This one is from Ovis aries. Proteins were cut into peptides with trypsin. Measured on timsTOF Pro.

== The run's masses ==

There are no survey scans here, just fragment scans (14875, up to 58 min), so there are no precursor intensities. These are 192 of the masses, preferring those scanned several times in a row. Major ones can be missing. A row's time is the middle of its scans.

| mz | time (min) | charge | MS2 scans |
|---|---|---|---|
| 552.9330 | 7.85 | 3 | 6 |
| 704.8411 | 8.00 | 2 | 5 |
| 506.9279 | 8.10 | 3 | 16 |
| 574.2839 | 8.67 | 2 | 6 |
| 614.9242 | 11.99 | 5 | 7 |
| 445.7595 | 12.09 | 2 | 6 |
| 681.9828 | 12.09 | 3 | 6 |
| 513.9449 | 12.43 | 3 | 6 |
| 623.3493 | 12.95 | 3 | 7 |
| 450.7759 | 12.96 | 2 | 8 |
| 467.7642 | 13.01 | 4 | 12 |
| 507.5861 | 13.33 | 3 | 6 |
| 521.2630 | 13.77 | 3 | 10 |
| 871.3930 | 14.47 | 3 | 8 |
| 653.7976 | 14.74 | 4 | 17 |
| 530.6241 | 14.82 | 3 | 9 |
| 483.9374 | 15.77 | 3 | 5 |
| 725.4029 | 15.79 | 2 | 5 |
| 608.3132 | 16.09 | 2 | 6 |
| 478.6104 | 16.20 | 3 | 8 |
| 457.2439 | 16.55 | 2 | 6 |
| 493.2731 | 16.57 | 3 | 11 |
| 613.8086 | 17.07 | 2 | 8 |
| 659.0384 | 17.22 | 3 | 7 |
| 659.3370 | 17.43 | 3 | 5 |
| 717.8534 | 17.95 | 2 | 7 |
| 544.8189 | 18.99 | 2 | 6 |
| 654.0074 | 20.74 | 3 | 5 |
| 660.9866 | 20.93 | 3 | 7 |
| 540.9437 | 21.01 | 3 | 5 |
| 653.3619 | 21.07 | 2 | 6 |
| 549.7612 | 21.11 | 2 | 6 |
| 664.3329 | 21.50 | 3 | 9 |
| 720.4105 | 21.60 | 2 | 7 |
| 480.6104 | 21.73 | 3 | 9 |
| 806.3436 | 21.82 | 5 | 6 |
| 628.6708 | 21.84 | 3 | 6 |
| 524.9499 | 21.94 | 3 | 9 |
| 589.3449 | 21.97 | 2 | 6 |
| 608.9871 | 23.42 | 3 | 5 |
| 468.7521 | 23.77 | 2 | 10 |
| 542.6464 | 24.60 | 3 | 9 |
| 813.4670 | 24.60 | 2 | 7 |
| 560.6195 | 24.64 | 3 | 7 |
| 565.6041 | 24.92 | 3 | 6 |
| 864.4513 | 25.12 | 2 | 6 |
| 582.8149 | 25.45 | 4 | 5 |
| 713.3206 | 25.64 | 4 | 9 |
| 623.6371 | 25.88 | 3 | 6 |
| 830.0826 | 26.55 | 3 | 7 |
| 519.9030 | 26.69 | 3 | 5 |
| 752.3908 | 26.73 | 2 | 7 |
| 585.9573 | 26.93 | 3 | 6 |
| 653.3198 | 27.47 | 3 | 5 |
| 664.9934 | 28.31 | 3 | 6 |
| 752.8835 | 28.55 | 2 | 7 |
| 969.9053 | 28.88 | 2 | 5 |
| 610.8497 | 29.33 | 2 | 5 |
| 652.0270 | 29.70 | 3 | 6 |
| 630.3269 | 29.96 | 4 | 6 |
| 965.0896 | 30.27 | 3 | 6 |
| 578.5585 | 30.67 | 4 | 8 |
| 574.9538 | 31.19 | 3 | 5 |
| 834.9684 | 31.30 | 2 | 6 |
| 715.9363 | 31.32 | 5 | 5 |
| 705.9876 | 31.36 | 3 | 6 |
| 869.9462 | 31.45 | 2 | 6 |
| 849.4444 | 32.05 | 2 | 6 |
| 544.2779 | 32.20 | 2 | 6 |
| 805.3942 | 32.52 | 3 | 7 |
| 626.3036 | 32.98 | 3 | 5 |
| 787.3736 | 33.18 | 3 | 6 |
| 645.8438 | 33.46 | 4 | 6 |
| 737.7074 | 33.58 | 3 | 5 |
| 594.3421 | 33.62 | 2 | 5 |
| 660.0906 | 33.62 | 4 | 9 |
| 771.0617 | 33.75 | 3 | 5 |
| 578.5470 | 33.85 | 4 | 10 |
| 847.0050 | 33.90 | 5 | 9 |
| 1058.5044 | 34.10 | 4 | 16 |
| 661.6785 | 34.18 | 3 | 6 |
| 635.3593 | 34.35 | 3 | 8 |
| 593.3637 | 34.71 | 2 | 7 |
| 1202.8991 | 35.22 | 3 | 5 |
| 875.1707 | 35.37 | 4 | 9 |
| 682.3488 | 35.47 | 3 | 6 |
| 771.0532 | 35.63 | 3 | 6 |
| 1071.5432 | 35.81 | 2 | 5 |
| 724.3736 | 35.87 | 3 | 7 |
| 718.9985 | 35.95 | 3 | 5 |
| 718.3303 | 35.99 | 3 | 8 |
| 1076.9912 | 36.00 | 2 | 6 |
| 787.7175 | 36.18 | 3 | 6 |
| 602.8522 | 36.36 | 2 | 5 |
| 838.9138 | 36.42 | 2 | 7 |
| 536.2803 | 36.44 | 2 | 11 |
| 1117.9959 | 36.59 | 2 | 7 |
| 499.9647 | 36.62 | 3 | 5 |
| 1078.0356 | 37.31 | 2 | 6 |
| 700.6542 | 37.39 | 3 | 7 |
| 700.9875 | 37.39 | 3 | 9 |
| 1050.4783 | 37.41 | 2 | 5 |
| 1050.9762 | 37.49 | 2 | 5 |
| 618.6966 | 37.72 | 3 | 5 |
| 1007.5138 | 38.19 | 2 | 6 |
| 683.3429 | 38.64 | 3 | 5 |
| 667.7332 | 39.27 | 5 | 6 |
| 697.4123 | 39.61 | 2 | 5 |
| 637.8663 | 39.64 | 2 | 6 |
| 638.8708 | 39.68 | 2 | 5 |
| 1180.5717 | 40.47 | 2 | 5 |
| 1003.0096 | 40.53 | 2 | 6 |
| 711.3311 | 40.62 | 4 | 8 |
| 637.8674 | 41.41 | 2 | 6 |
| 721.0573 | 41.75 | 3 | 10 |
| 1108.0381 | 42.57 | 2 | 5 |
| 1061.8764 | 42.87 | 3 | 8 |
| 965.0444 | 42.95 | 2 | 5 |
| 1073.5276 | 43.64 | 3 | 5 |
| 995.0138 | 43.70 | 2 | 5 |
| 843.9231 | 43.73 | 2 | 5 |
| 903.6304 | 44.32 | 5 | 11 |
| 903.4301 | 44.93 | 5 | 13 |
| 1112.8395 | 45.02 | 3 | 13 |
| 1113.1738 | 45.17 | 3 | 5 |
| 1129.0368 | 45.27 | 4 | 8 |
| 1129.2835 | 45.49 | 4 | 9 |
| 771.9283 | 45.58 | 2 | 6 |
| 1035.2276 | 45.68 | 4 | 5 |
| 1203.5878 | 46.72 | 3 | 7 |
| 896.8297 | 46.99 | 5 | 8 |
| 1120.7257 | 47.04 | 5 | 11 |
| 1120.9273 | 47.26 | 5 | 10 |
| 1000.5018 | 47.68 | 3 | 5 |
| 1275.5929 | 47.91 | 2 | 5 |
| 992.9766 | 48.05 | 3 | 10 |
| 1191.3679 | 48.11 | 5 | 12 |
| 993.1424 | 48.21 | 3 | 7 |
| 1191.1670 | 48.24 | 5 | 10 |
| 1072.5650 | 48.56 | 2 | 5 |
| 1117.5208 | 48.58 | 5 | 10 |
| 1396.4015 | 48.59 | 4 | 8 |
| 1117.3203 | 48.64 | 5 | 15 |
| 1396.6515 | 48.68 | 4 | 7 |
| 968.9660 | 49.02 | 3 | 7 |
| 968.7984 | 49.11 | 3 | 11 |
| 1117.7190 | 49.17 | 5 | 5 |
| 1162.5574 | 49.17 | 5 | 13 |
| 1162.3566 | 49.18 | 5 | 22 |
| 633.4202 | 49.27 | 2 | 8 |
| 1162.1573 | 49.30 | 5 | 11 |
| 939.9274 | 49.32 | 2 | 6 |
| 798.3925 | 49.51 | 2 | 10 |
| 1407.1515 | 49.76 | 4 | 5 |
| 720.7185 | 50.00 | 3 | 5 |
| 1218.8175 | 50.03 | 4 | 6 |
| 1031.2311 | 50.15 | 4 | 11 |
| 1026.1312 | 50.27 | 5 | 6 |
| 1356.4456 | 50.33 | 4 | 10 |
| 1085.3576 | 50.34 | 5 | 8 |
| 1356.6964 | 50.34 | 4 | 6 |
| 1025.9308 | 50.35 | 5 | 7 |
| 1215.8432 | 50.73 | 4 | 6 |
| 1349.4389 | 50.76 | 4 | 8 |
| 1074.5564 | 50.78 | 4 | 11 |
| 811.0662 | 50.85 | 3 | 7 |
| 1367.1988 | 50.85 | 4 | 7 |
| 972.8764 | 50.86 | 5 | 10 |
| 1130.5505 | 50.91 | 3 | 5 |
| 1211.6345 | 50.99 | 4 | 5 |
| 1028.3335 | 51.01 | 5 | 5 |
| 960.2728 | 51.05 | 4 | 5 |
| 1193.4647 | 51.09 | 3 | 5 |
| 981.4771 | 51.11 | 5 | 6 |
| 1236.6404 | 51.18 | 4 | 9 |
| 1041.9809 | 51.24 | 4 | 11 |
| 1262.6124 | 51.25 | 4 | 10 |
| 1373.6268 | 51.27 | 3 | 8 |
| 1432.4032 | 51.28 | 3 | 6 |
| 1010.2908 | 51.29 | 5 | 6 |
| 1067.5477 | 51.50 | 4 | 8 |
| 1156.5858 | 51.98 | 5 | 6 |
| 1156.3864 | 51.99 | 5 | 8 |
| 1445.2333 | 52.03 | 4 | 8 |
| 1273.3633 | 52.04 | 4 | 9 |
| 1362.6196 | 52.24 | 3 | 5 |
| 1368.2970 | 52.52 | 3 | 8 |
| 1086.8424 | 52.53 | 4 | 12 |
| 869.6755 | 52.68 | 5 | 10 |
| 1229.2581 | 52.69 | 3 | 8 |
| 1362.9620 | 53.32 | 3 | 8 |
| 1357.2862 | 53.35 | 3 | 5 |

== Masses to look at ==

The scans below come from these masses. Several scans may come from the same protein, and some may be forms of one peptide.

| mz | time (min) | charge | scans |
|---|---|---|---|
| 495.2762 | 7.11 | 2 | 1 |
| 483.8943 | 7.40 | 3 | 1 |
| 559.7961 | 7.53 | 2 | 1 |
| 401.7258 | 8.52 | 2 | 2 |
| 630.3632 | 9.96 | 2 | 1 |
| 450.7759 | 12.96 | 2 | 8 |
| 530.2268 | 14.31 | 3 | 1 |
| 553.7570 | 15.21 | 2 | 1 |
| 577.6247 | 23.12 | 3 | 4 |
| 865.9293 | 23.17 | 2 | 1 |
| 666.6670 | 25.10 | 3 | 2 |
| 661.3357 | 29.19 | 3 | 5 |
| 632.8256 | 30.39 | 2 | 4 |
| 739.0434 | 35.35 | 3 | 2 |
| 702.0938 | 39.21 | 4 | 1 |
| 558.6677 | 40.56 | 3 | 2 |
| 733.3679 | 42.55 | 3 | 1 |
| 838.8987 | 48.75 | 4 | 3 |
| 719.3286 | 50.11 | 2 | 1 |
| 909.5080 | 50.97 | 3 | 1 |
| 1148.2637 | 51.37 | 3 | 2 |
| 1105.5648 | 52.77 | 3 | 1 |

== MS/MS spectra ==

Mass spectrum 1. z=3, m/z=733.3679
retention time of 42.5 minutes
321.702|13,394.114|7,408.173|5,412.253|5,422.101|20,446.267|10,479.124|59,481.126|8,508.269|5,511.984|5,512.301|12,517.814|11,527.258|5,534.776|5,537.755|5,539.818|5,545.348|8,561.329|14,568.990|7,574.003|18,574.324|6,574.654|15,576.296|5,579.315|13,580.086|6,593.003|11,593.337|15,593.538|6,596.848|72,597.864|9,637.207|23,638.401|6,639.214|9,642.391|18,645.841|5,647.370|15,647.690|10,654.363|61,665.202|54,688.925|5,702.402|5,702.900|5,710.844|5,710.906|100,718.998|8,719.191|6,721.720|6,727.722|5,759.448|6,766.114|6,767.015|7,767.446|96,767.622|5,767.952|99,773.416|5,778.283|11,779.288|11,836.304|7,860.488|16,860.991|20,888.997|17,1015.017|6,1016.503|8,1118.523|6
Explained peaks: y4 (446.267), y5 +V (545.348), y6 +P (642.391), y6²⁺ (321.702), y9²⁺ +VRH (517.814), y10²⁺ +S (561.329), y11²⁺ +A (596.848), y12²⁺ +D (654.363), y13²⁺ +L (710.906), y14²⁺ +L (767.446), y15²⁺ +W (860.488), y16²⁺ +G (888.997), y16³⁺ (593.003), b3 +C(pyrocam)DY (422.101), b4 +G (479.124), b5 +W (665.202), b6 +L (778.283), y12-NH3²⁺ (645.841), a5 (637.207), y16³⁺ isotope (593.337), y14²⁺ isotope (767.952), b6 isotope (779.288), y15²⁺ isotope (860.991)
Best match: C(pyrocam)DYGWLLDASVRHPVTVAR - moderate
Source protein: Versican (VCAN, A0AC11CAC8), if the peptide is right

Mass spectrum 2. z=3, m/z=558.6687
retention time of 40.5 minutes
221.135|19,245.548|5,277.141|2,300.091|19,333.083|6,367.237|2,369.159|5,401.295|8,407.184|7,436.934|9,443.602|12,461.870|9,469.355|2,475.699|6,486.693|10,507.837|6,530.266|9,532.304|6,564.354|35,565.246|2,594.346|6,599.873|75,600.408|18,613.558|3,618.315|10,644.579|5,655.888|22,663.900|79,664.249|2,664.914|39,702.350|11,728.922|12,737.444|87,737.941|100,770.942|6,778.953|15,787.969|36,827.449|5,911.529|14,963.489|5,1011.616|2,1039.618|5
Explained peaks: y3 +LIR (401.295), y9²⁺ (564.354), y10²⁺ +A (599.873), y11²⁺ +Q (663.900), y12²⁺ +F (737.444), y13²⁺ +T (787.969), y12-NH3²⁺ (728.922), y13-H2O²⁺ (778.953), b5-NH3 (530.266), y12²⁺ isotope (737.941)
Best match: VTFQANRPFLVLIR - high
Source protein: Antithrombin-III (SERPINC1, P32262)

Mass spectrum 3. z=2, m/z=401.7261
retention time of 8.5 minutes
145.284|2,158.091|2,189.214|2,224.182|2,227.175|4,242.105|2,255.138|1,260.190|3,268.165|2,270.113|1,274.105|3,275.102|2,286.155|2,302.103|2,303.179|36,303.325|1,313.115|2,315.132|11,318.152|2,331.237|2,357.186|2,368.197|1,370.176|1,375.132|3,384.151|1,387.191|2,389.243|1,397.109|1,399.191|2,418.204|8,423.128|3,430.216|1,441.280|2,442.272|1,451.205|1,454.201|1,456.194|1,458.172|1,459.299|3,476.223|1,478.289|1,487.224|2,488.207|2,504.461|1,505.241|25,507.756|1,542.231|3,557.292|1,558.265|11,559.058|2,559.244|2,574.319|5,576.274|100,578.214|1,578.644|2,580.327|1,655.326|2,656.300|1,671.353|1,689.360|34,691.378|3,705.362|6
Explained peaks: y3 +AGR (303.179), y4 +D (418.204), y5 +S (505.241), y6 +A (576.274), y7 +L (689.360), b2 +LL (227.175), y1-NH3 (158.091), y3-NH3 (286.155), y5-H2O (487.224), y5-NH3 (488.207), y6-H2O (558.265), y6-NH3 (559.244), y7-H2O (671.353), int(ASD) (274.105), int(LASD) (387.191)
Best match: LLASDAGR - very high
Source protein: Versican (VCAN, A0AC11CAC8)

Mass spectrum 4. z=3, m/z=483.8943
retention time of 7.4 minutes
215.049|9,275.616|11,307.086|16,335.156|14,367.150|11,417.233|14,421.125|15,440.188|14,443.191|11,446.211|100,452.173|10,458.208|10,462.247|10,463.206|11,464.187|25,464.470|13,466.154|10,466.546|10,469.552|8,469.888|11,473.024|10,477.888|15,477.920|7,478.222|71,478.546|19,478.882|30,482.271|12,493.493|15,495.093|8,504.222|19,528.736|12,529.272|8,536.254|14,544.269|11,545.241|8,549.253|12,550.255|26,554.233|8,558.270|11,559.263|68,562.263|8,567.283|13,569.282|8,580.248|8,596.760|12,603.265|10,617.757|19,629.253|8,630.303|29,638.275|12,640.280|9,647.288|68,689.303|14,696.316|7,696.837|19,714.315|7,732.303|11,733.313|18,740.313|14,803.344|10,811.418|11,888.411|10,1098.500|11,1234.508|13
Explained peaks: y2 +C(cam)R (335.156), y3 +E (464.187), y7²⁺ (446.211), y9²⁺ +WD (596.760), y10²⁺ +T (647.288), b4 (559.263), b5 +A (630.303), b9²⁺ (558.270), b10²⁺ +C(cam) (638.275), y4-NH3 (603.265), y5-NH3 (732.303), y6-NH3 (803.344), b9-NH3 (1098.500), b9-H2O²⁺ (549.253), parent-H2O³⁺ (477.888), parent-NH3³⁺ (478.222)
Best match: RTWDAAEREC(cam)R - very high
Source protein: Versican (VCAN, A0AC11CAC8)

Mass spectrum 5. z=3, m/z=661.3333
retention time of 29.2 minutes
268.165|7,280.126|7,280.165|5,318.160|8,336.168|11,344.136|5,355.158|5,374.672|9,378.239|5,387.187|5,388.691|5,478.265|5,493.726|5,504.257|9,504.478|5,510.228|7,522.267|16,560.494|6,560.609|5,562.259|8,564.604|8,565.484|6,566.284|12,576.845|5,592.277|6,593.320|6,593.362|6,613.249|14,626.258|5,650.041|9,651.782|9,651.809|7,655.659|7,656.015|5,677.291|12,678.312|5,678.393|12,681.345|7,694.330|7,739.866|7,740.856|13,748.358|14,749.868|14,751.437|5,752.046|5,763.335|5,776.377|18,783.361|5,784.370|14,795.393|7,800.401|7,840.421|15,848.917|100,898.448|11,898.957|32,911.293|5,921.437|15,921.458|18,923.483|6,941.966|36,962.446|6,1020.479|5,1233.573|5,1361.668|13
Explained peaks: y4 (478.265), y6 +SL (678.393), y9 +GDA (921.458), y13 (1361.668), y13²⁺ (681.345), y14²⁺ +H (749.868), y15²⁺ +T (800.401), y16²⁺ +P (848.917), y16³⁺ (566.284), y17²⁺ +V (898.448), y18²⁺ +S (941.966), b9 (962.446), b12 +VGD (1233.573), y14-H2O²⁺ (740.856), b3-H2O (268.165), b10-H2O²⁺ (522.267), parent-NH3³⁺ (655.659), int(PTH) (336.168), int(DASL) (387.187), int(PEDVGD) (613.249), int(PTHPED) (677.291)
Best match: VSVPTHPEDVGDASLTMVK - very high
Source protein: Versican (VCAN, A0AC11CAC8)

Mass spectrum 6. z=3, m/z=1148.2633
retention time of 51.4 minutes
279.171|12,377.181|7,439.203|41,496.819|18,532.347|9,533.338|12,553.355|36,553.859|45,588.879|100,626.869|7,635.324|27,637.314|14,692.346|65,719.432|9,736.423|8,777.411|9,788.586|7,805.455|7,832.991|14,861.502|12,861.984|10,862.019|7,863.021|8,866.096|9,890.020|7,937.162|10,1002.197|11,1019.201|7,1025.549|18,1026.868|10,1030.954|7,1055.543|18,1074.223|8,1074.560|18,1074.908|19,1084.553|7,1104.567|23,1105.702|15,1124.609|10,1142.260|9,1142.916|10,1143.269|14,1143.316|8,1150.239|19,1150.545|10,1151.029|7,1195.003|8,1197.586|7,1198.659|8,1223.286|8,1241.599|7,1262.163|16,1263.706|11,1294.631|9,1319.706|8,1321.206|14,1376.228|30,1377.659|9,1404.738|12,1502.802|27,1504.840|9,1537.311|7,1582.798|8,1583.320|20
Explained peaks: y2 +FL (279.171), y3 +C(cam) (439.203), y5 +PV (635.324), y6 +G (692.346), b9²⁺ (496.819), b10 +I (1105.702), b10²⁺ (553.355), b11²⁺ +A (588.879), b15²⁺ (832.991), b16²⁺ +G (861.502), b17²⁺ +G (890.020), b21²⁺ (1124.609), b24²⁺ +FGA (1262.163), b26²⁺ +DI (1376.228), b27²⁺ +G (1404.738), b29²⁺ +PV (1502.802), b30²⁺ +C(cam) (1582.798), parent-H2O³⁺ (1142.260), b10²⁺ isotope (553.859)
Best match: KAVRLPIVDIAPYDIGGPDQEFGADIGPVC(cam)FL - high
Source protein: Collagen type III alpha 1 chain (COL3A1, A0AC11BLP1)

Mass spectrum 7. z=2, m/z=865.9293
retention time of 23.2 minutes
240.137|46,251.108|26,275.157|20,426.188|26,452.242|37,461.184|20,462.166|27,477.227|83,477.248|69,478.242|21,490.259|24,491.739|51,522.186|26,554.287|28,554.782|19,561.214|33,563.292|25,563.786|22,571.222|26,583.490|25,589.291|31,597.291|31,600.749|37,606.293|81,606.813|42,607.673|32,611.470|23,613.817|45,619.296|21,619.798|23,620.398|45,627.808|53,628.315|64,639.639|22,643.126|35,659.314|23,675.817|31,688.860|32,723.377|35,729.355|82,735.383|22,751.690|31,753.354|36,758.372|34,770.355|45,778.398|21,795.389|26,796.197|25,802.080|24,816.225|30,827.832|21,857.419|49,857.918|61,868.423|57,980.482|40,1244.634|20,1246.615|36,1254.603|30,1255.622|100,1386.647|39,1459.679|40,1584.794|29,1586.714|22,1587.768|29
Explained peaks: y4 (477.248), y5 +E (606.293), y6 +F (753.354), y8 +LN (980.482), b10²⁺ (563.292), b11 +E (1254.603), b11²⁺ (627.808), b10-H2O²⁺ (554.287), b10-NH3²⁺ (554.782), b11-NH3²⁺ (619.296), parent-NH3²⁺ (857.419), b11-NH3²⁺ isotope (619.798), b11²⁺ isotope (628.315), parent-NH3²⁺ isotope (857.918)
Best match: AATSRYTLNFEMAQK - high
Source protein: Versican (VCAN, A0AC11CAC8)

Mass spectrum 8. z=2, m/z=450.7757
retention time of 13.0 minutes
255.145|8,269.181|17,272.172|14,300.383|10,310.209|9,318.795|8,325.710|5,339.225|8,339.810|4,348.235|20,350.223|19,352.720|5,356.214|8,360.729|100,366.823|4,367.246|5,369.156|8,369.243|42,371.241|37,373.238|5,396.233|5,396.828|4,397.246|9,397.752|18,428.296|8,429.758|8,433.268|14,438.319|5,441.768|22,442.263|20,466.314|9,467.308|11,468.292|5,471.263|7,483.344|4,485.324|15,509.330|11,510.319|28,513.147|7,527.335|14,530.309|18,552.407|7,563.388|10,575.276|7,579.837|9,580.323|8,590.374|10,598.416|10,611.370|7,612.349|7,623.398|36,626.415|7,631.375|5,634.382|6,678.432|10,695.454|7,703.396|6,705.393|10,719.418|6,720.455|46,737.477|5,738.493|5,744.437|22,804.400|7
Explained peaks: y2 +PR (272.172), y3 +V (371.241), y6 +PIR (737.477), y6²⁺ (369.243), b4 (530.309), y2-NH3 (255.145), y4-H2O (509.330), y4-NH3 (510.319), y5-NH3 (623.398), y6-NH3 (720.455), y6-NH3²⁺ (360.729), b5-H2O (611.370), b5-NH3 (612.349), parent-H2O²⁺ (441.768), parent-NH3²⁺ (442.263), int(PIR) (367.246), int(PIRV) (466.314)
Best match: YPIRVPR - high
Source protein: Versican (VCAN, A0AC11CAC8)

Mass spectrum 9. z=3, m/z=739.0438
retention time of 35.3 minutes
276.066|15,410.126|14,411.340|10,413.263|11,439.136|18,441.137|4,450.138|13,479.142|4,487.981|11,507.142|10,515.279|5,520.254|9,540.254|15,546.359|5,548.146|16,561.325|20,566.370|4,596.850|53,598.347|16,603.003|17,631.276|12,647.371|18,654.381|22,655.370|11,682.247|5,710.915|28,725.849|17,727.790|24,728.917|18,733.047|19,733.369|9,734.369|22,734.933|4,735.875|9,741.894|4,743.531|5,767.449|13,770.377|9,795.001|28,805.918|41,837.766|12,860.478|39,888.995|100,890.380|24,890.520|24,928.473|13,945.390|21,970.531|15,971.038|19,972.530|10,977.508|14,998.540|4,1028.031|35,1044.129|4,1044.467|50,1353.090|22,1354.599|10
Explained peaks: y10²⁺ (561.325), y11²⁺ +A (596.850), y13²⁺ +LD (710.915), y14²⁺ +L (767.449), y15²⁺ +W (860.478), y16²⁺ +G (888.995), y17²⁺ +Y (970.531), y18²⁺ +D (1028.031), b2 +C(cam)D (276.066), b3 +Y (439.136), b7-H2O (890.380), parent-H2O³⁺ (733.047), parent-NH3³⁺ (733.369), int(YGWL) (520.254), y17²⁺ isotope (971.038)
Best match: C(cam)DYGWLLDASVRHPVTVAR - high
Source protein: Versican (VCAN, A0AC11CAC8)

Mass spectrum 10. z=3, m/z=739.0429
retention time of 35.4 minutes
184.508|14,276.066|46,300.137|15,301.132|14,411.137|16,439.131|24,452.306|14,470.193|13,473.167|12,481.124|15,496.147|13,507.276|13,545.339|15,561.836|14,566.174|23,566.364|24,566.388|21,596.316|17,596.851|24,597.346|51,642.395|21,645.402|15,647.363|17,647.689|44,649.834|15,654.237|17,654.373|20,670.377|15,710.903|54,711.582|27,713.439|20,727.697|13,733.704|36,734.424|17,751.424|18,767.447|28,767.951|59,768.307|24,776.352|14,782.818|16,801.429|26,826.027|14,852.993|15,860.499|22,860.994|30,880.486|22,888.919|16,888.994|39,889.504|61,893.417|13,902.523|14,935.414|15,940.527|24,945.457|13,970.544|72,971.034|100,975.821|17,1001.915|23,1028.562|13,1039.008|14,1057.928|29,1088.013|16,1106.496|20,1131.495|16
Same precursor as scan 9 and at about the same time. Recurring here: that scan's b2, b3, y11²⁺, y13²⁺, y14²⁺, y16²⁺ and y17²⁺.
Explained peaks: y5 (545.339), y6 +P (642.395), y11²⁺ (596.851), y12²⁺ +D (654.373), y13²⁺ +L (710.903), y14²⁺ +L (767.447), y15²⁺ +W (860.499), y16²⁺ +G (888.994), y17²⁺ +Y (970.544), b2 +C(cam)D (276.066), b3 +Y (439.131), b4 +G (496.147), y16-NH3²⁺ (880.486), a3 (411.137), y15²⁺ isotope (860.994), y16²⁺ isotope (889.504)
Best match: C(cam)DYGWLLDASVRHPVTVAR - very high
Source protein: Versican (VCAN, A0AC11CAC8)

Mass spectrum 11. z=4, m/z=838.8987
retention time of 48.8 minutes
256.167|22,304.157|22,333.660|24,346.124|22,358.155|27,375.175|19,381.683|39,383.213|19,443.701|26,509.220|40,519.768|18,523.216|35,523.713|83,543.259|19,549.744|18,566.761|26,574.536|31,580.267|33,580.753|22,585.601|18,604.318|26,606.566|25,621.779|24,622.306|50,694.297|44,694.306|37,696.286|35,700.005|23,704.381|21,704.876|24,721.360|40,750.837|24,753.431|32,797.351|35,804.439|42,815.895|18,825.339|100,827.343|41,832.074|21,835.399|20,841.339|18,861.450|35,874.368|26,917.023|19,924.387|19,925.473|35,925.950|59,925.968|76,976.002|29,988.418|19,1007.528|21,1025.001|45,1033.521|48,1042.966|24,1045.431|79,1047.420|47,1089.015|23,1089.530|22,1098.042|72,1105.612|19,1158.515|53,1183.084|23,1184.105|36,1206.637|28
Explained peaks: y4 (622.306), y10 (1206.637), y15²⁺ (861.450), y16²⁺ +Q (925.473), y17²⁺ +T (976.002), y18²⁺ +D (1033.521), y19²⁺ +E (1098.042), y21²⁺ +GI (1183.084), b5 (694.297), b6 +M (825.339), b7 +Y (988.418), b8 +G (1045.431), b8²⁺ (523.216), b9 +I (1158.515), b15²⁺ (924.387), y18-NH3²⁺ (1025.001), y19-H2O²⁺ (1089.015), y19-NH3²⁺ (1089.530), a6 (797.351), int(GVV) (256.167), int(EDT) (346.124), y16²⁺ isotope (925.968)
Best match: YRC(cam)DVMYGIEDTQDTVSLTVEGVVFHYR - high
Source protein: Versican (VCAN, A0AC11CAC8)

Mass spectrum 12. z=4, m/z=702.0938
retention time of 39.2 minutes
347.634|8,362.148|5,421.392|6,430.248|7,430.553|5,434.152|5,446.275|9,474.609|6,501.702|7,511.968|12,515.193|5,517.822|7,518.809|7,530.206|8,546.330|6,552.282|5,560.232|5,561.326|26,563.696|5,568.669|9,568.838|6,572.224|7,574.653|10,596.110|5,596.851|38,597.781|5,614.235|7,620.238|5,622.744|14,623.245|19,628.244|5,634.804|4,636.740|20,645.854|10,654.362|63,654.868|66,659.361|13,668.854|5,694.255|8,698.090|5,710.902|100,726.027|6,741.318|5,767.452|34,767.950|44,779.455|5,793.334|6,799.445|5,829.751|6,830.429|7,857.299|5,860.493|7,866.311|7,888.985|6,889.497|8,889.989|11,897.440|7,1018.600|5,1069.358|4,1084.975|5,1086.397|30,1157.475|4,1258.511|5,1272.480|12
Compared with scan 9, this peptide measures about 590.24 Da heavier. The peaks in common include scan 9's y10²⁺, y11²⁺, y13²⁺, y14²⁺, y15²⁺ and y16²⁺. Shifted by that mass: scan 9's b2 to 866.311 (b7 here).
Explained peaks: y4 (446.275), y7 +HPV (779.455), y9²⁺ +VR (517.822), y10²⁺ +S (561.326), y11²⁺ +A (596.851), y12²⁺ +D (654.362), y13²⁺ +L (710.902), y14²⁺ +L (767.452), y14³⁺ (511.968), y15²⁺ +W (860.493), y16²⁺ +G (888.985), y23³⁺ (897.440), b7 (866.311), b8²⁺ +Y (515.193), b9 +G (1086.397), b10 +W (1272.480), b10²⁺ (636.740), y12-NH3²⁺ (645.854), b9-NH3 (1069.358), b12-NH3²⁺ (741.318), y12²⁺ isotope (654.868), y14²⁺ isotope (767.950)
Best match: N(deam)GFDRC(cam)DYGWLLDASVRHPVTVAR - high
Source protein: Versican (VCAN, A0AC11CAC8)

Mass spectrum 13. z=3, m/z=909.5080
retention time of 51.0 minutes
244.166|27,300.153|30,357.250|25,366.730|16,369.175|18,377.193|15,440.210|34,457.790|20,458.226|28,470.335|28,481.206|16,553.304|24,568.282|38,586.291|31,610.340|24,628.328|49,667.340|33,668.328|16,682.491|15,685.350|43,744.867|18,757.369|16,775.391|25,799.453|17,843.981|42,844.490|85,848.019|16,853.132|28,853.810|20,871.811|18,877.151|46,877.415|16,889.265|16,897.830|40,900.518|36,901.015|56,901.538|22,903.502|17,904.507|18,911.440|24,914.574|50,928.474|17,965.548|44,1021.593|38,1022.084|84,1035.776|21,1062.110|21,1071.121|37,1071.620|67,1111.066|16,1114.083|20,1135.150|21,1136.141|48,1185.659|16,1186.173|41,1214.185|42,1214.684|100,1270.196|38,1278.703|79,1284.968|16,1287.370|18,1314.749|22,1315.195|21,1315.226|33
Explained peaks: y2 +PK (244.166), y3 +L (357.250), y4 +I (470.335), y6 +VL (682.491), y8 +TM (914.574), y8²⁺ (457.790), y12 (1314.749), y15²⁺ +PFK (843.981), y16²⁺ +L (900.518), y18²⁺ +LE (1021.593), y19²⁺ +V (1071.121), y20²⁺ +Q (1135.150), y21²⁺ +T (1185.659), y22²⁺ +G (1214.185), y23²⁺ +E (1278.703), b3 +VAE (300.153), b5 +GT (458.226), b6 +Q (586.291), b7 +V (685.350), y19-H2O²⁺ (1062.110), y23-NH3²⁺ (1270.196), b5-H2O (440.210), b6-H2O (568.282), b7-H2O (667.340), b7-NH3 (668.328), parent-H2O³⁺ (903.502), y16²⁺ isotope (901.015), y19²⁺ isotope (1071.620), y22²⁺ isotope (1214.684)
Best match: VAEGTQVLELPFKGDDITMVLILPK - very high
Source protein: Antithrombin-III (SERPINC1, P32262)

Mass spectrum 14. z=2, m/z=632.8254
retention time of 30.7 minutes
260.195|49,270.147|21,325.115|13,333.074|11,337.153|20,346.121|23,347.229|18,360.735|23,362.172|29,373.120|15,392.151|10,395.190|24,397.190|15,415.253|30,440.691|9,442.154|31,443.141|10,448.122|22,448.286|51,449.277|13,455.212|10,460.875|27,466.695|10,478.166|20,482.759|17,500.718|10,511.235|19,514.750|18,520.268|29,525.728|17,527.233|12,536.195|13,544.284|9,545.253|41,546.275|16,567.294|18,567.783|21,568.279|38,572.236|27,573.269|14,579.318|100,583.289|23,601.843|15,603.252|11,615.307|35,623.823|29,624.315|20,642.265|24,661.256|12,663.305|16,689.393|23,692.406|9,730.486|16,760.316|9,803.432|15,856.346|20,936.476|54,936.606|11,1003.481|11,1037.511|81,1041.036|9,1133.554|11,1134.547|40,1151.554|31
Explained peaks: y2 +LK (260.195), y3 +S (347.229), y5 +MT (579.318), y6 +I (692.406), y8 +DE (936.476), y9 +T (1037.511), y10 +N (1151.554), y7-H2O (803.432), y10-H2O (1133.554), y10-NH3 (1134.547), parent-H2O²⁺ (623.823), parent-NH3²⁺ (624.315), int(TDE) (346.121)
Best match: INTDEIMTSLK - very high
Source protein: Collagen type III alpha 1 chain (COL3A1, A0AC11BLP1)

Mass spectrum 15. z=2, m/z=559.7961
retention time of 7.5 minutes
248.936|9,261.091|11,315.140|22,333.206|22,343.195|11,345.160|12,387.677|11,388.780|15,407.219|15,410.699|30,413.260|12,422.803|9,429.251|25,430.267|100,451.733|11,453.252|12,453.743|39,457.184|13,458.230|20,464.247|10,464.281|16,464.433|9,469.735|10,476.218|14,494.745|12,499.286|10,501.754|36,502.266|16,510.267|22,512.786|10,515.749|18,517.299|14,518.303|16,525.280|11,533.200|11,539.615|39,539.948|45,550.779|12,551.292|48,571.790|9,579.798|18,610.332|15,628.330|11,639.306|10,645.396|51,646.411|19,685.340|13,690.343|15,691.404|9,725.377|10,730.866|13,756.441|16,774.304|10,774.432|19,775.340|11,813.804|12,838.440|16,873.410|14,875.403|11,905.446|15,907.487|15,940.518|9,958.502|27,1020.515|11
Explained peaks: y4 (430.267), y5 +S (517.299), y6 +K (645.396), y7 +E (774.432), y9²⁺ +NM (510.267), b3 +VNM (345.160), b8 (873.410), y5-H2O (499.286), y9-NH3²⁺ (501.754), b4-NH3 (457.184), parent-NH3²⁺ (551.292), int(MEKS) (476.218)
Best match: VNMEKSPSVK - very high
Source protein: Versican (VCAN, A0AC11CAC8)

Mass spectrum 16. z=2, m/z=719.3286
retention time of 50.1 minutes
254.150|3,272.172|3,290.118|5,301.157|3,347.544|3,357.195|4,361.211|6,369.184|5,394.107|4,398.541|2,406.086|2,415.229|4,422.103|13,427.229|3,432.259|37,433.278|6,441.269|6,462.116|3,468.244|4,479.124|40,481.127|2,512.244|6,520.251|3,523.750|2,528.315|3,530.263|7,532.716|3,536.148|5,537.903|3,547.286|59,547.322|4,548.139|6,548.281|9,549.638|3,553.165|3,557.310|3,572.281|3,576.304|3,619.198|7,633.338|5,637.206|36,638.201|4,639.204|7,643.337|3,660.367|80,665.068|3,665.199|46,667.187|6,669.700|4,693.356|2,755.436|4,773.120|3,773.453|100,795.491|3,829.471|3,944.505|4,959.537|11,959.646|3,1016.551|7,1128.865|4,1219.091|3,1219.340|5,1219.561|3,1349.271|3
Explained peaks: y4 (432.259), y5 +D (547.286), y6 +L (660.367), y7 +L (773.453), y8 +W (959.537), y9 +G (1016.551), b3 +C(pyrocam)DY (422.103), b4 +G (479.124), b5 +W (665.199), y4-NH3 (415.229), y5-NH3 (530.263), y6-NH3 (643.337), y7-H2O (755.436), a3 (394.107), a5 (637.206), int(GWL) (357.195)
Best match: C(pyrocam)DYGWLLDASVR - moderate
Source protein: Versican (VCAN, A0AC11CAC8), if the peptide is right

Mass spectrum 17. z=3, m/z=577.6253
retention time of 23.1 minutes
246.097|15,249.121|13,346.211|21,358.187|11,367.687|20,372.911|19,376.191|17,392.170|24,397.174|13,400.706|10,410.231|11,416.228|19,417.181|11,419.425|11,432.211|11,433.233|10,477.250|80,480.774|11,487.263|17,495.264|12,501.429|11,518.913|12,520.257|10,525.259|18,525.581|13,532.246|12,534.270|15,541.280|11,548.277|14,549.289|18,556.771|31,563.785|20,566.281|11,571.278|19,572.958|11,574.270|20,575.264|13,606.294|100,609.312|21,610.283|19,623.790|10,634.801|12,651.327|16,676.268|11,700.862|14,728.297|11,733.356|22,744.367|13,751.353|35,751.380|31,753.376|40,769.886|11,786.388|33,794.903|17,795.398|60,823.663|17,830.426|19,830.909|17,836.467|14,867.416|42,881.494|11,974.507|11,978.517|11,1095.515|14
Explained peaks: y3 +AQK (346.211), y4 +M (477.250), y5 +E (606.294), y6 +F (753.376), y7 +N (867.416), y9²⁺ +TL (541.280), y11²⁺ +RY (700.862), y12²⁺ +S (744.367), y13²⁺ +T (794.903), y14²⁺ +A (830.426), b5 (487.263), b7 +YT (751.380), b7²⁺ (376.191), b9 +LN (978.517), y13-NH3²⁺ (786.388), b7-H2O (733.356), b7-NH3²⁺ (367.687), int(ATSR) (416.228)
Best match: AATSRYTLNFEMAQK - very high
Source protein: Versican (VCAN, A0AC11CAC8)

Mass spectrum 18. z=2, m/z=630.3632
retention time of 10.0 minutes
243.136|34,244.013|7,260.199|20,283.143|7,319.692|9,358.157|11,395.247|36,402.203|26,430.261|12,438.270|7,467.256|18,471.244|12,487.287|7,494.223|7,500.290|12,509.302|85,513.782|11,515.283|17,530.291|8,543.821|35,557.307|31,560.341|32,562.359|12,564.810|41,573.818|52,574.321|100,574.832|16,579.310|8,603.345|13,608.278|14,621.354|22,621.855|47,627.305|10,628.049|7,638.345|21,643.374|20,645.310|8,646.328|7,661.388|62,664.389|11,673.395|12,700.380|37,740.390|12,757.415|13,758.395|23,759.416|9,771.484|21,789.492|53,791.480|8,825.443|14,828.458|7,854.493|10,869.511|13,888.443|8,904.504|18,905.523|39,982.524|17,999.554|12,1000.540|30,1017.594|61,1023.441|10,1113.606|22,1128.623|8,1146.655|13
Explained peaks: y2 +LK (260.199), y5 +GKD (560.341), y6 +T (661.388), y7 +K (789.492), y7²⁺ (395.247), y8 +D (904.504), y9 +L (1017.594), y9²⁺ (509.302), y10 +E (1146.655), y10²⁺ (573.818), b2 +IE (243.136), b4 +LD (471.244), b6 +KT (700.380), b7 +G (757.415), b9 +KD (1000.540), b10 +L (1113.606), b10²⁺ (557.307), y6-H2O (643.374), y7-H2O (771.484), y9-H2O²⁺ (500.290), y10-H2O (1128.623), y10-H2O²⁺ (564.810), b7-NH3 (740.390), b9-H2O (982.524), parent-H2O²⁺ (621.354), parent-NH3²⁺ (621.855)
Best match: IELDKTGKDLK - very high
Source protein: Versican (VCAN, A0AC11CAC8)

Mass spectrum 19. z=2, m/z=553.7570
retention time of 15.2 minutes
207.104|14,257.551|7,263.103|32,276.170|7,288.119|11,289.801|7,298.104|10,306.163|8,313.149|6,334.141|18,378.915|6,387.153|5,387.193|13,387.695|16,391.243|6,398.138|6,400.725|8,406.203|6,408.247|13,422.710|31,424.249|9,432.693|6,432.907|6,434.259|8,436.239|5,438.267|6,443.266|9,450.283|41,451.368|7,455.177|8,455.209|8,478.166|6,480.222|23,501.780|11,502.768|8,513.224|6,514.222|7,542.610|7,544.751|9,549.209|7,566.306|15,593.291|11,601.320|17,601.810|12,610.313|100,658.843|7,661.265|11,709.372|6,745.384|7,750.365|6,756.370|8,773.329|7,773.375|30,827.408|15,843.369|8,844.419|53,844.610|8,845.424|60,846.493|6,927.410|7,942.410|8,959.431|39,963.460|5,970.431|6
Explained peaks: y3 +FKR (450.283), y4 +C(cam) (610.313), y5 +Y (773.375), y5²⁺ (387.193), y6 +A (844.419), y6²⁺ (422.710), y7 +D (959.431), y7²⁺ (480.222), b2 +FD (263.103), b3 +A (334.141), y4-NH3 (593.291), y7-NH3 (942.410), parent-H2O²⁺ (544.751), int(FK) (276.170)
Best match: FDAYC(cam)FKR - very high
Source protein: a variant or close relative of Versican (VCAN, A0AC11CAC8)

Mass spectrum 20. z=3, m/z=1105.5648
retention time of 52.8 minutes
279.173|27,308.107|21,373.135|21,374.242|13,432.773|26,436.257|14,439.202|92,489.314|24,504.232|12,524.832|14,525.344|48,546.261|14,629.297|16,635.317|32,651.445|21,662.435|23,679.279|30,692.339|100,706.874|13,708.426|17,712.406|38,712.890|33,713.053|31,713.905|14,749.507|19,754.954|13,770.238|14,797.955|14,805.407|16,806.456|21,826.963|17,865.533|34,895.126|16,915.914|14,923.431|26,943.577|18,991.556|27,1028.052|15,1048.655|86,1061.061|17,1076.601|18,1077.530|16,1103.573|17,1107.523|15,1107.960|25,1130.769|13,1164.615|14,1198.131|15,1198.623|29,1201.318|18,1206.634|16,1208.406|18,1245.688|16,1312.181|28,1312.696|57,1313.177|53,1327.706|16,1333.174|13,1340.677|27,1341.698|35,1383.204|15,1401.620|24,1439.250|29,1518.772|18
Relative to scan 6, the neutral mass is about 128.10 Da lighter. Shared peaks include that scan's y2, y3, y5 and y6. Shifted by that mass, divided by the ion's charge: that scan's b9²⁺ to 432.773 (b8²⁺ here), b10²⁺ to 489.314 (b9²⁺ here), b11²⁺ to 524.832 (b10²⁺ here), b24²⁺ to 1198.131 (b23²⁺ here), b26²⁺ to 1312.181 (b25²⁺ here).
Explained peaks: y2 +FL (279.173), y3 +C(cam) (439.202), y5 +PV (635.317), y6 +G (692.339), b7 (749.507), b8²⁺ +D (432.773), b9²⁺ +I (489.314), b10 +A (1048.655), b10²⁺ (524.832), b13²⁺ +PYD (712.406), b23²⁺ (1198.131), b25²⁺ +DI (1312.181), b26²⁺ +G (1340.677), b29²⁺ +PVC(cam) (1518.772), int(DQE) (373.135), int(PVC(cam)F) (504.232), int(PYDIG) (546.261), b23²⁺ isotope (1198.623)
Best match: AVRLPIVDIAPYDIGGPDQEFGADIGPVC(cam)FL - high
Source protein: Collagen type III alpha 1 chain (COL3A1, A0AC11BLP1)

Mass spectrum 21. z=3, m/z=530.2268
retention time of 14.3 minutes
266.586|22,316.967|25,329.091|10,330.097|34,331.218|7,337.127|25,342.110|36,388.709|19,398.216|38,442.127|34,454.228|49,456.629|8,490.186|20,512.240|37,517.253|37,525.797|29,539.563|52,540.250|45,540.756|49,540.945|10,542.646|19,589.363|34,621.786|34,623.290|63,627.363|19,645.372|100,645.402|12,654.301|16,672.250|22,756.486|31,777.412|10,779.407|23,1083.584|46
Explained peaks: y6 (645.372), y7²⁺ +M (388.709), y8²⁺ +M (454.228), y10²⁺ +GD (540.250), y11²⁺ +Y (621.786), y6-H2O (627.363), b3-H2O (329.091), y10²⁺ isotope (540.756)
Best match: EGC(cam)YGDMMGKEGVR - high
Source protein: Versican (VCAN, A0AC11CAC8)

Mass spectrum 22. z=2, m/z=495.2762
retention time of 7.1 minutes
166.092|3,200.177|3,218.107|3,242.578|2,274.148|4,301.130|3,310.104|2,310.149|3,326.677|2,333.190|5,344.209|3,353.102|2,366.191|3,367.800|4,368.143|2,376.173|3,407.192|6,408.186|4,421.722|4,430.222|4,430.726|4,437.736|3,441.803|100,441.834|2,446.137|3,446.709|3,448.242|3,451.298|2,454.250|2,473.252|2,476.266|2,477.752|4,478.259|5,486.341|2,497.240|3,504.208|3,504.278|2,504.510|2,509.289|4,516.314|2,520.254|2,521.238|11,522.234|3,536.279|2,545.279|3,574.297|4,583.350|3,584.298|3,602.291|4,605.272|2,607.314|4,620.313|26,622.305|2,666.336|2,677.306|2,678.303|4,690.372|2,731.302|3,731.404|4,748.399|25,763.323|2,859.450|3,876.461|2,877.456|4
Explained peaks: y3 +MEK (407.192), y4 +N (521.238), y5 +V (620.313), y6 +K (748.399), y7 +Q (876.461), b5 (583.350), y4-NH3 (504.208), y5-H2O (602.291), y6-NH3²⁺ (366.191), y7-NH3 (859.450), y7-NH3²⁺ (430.222), b4-H2O (451.298), int(KVNM) (473.252), y7-NH3²⁺ isotope (430.726)
Best match: LQKVNMEK - very high
Source protein: Versican (VCAN, A0AC11CAC8)

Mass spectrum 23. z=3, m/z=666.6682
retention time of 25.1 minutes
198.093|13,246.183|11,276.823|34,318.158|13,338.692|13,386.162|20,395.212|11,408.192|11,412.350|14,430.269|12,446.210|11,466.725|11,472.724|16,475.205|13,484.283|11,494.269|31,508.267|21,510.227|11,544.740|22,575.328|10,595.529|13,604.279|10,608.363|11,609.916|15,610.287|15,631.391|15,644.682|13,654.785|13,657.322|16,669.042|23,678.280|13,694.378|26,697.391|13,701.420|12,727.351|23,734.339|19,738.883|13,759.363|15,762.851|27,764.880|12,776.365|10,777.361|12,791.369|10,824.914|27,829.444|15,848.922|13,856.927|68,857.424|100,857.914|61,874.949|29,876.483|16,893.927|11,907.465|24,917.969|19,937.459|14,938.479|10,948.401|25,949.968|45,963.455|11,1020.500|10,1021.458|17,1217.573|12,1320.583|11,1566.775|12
Against scan 5, the neutral mass is about 16.00 Da heavier. Shifted by that mass, divided by the ion's charge: that scan's y4 to 494.269, y9 to 937.459, y16²⁺ to 856.927, y18²⁺ to 949.968.
Explained peaks: y2 +VK (246.183), y4 +TM(ox) (494.269), y6 +SL (694.378), y9 +GDA (937.459), y16²⁺ (856.927), y18²⁺ +SV (949.968), b5 (484.283), y4-CH4SO (430.269), y6-H2O²⁺ (338.692), y7-CH4SO (701.420), y16-CH4SO²⁺ (824.914), y18-CH4SO²⁺ (917.969), b9-H2O²⁺ (472.724), y16²⁺ isotope (857.424)
Best match: VSVPTHPEDVGDASLTM(ox)VK - high
Source protein: Versican (VCAN, A0AC11CAC8)

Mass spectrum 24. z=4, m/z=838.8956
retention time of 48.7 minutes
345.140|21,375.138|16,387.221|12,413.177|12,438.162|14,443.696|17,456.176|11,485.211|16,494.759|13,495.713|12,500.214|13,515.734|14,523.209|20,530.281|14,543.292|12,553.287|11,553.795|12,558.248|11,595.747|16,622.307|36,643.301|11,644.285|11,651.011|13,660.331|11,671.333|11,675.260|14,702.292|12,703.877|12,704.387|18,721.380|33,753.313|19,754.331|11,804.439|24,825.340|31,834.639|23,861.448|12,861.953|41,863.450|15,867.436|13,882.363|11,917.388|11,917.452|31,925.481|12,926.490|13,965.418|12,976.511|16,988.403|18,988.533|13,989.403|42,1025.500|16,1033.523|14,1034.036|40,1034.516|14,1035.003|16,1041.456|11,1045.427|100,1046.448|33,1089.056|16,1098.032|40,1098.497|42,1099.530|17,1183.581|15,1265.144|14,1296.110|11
Same precursor as scan 11 and at about the same time. Recurring here: that scan's b7, b8, b8²⁺, y4, y15²⁺, y16²⁺, y18²⁺ and y19²⁺.
Explained peaks: y4 (622.307), y5 +V (721.380), y9²⁺ (553.287), y12²⁺ +SLT (703.877), y15²⁺ +DTV (861.448), y16²⁺ +Q (925.481), y17³⁺ +T (651.011), y18²⁺ +D (1033.523), y19²⁺ +E (1098.032), b6 (825.340), b6²⁺ (413.177), b7 +Y (988.403), b8 +G (1045.427), b8²⁺ (523.209), b10²⁺ +IE (644.285), y8-H2O²⁺ (494.759), b16-NH3²⁺ (965.418), parent-NH3⁴⁺ (834.639), int(DTQ) (345.140)
Best match: YRC(cam)DVMYGIEDTQDTVSLTVEGVVFHYR - high
Source protein: Versican (VCAN, A0AC11CAC8)

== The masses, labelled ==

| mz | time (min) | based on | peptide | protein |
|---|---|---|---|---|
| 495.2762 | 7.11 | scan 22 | LQKVNMEK | VCAN |
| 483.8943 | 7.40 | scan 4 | RTWDAAEREC(cam)R | VCAN |
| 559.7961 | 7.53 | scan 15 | VNMEKSPSVK | VCAN |
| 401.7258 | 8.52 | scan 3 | LLASDAGR | VCAN |
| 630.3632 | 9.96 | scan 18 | IELDKTGKDLK | VCAN |
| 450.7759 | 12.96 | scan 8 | YPIRVPR | VCAN |
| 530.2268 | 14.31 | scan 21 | EGC(cam)YGDMMGKEGVR | VCAN |
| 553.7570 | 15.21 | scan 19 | FDAYC(cam)FKR | a variant or close relative of VCAN |
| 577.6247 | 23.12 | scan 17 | AATSRYTLNFEMAQK | VCAN |
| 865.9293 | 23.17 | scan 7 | AATSRYTLNFEMAQK | VCAN |
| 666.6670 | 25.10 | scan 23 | VSVPTHPEDVGDASLTM(ox)VK | VCAN |
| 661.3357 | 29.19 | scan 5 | VSVPTHPEDVGDASLTMVK | VCAN |
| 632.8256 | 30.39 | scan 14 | INTDEIMTSLK | COL3A1 |
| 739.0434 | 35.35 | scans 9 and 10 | C(cam)DYGWLLDASVRHPVTVAR | VCAN |
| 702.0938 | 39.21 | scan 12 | N(deam)GFDRC(cam)DYGWLLDASVRHPVTVAR | VCAN |
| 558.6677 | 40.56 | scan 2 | VTFQANRPFLVLIR | SERPINC1 |
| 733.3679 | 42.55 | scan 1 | C(pyrocam)DYGWLLDASVRHPVTVAR (uncertain) | VCAN, if the peptide is right |
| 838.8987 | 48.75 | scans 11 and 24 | YRC(cam)DVMYGIEDTQDTVSLTVEGVVFHYR | VCAN |
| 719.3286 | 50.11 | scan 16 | C(pyrocam)DYGWLLDASVR (uncertain) | VCAN, if the peptide is right |
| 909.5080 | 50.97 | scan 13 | VAEGTQVLELPFKGDDITMVLILPK | SERPINC1 |
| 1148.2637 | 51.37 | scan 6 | KAVRLPIVDIAPYDIGGPDQEFGADIGPVC(cam)FL | COL3A1 |
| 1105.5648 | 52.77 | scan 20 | AVRLPIVDIAPYDIGGPDQEFGADIGPVC(cam)FL | COL3A1 |

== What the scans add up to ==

- Scans 2 and 13: 2 peptides of Antithrombin-III (SERPINC1, P32262). These scans cover residues 296-320 and 433-446 of its 465 residues.
- Scans 3, 4, 5, 7, 8, 9, 10, 11, 12, 15, 17, 18, 19, 21, 22, 23 and 24: 13 peptides of Versican (VCAN, A0AC11CAC8) or of its close relatives. Scans 1 and 16 may belong here too.
- Scans 6, 14 and 20: 3 peptides of Collagen type III alpha 1 chain (COL3A1, A0AC11BLP1). These scans cover residues 1230-1240 and 1436-1467 of its 1467 residues.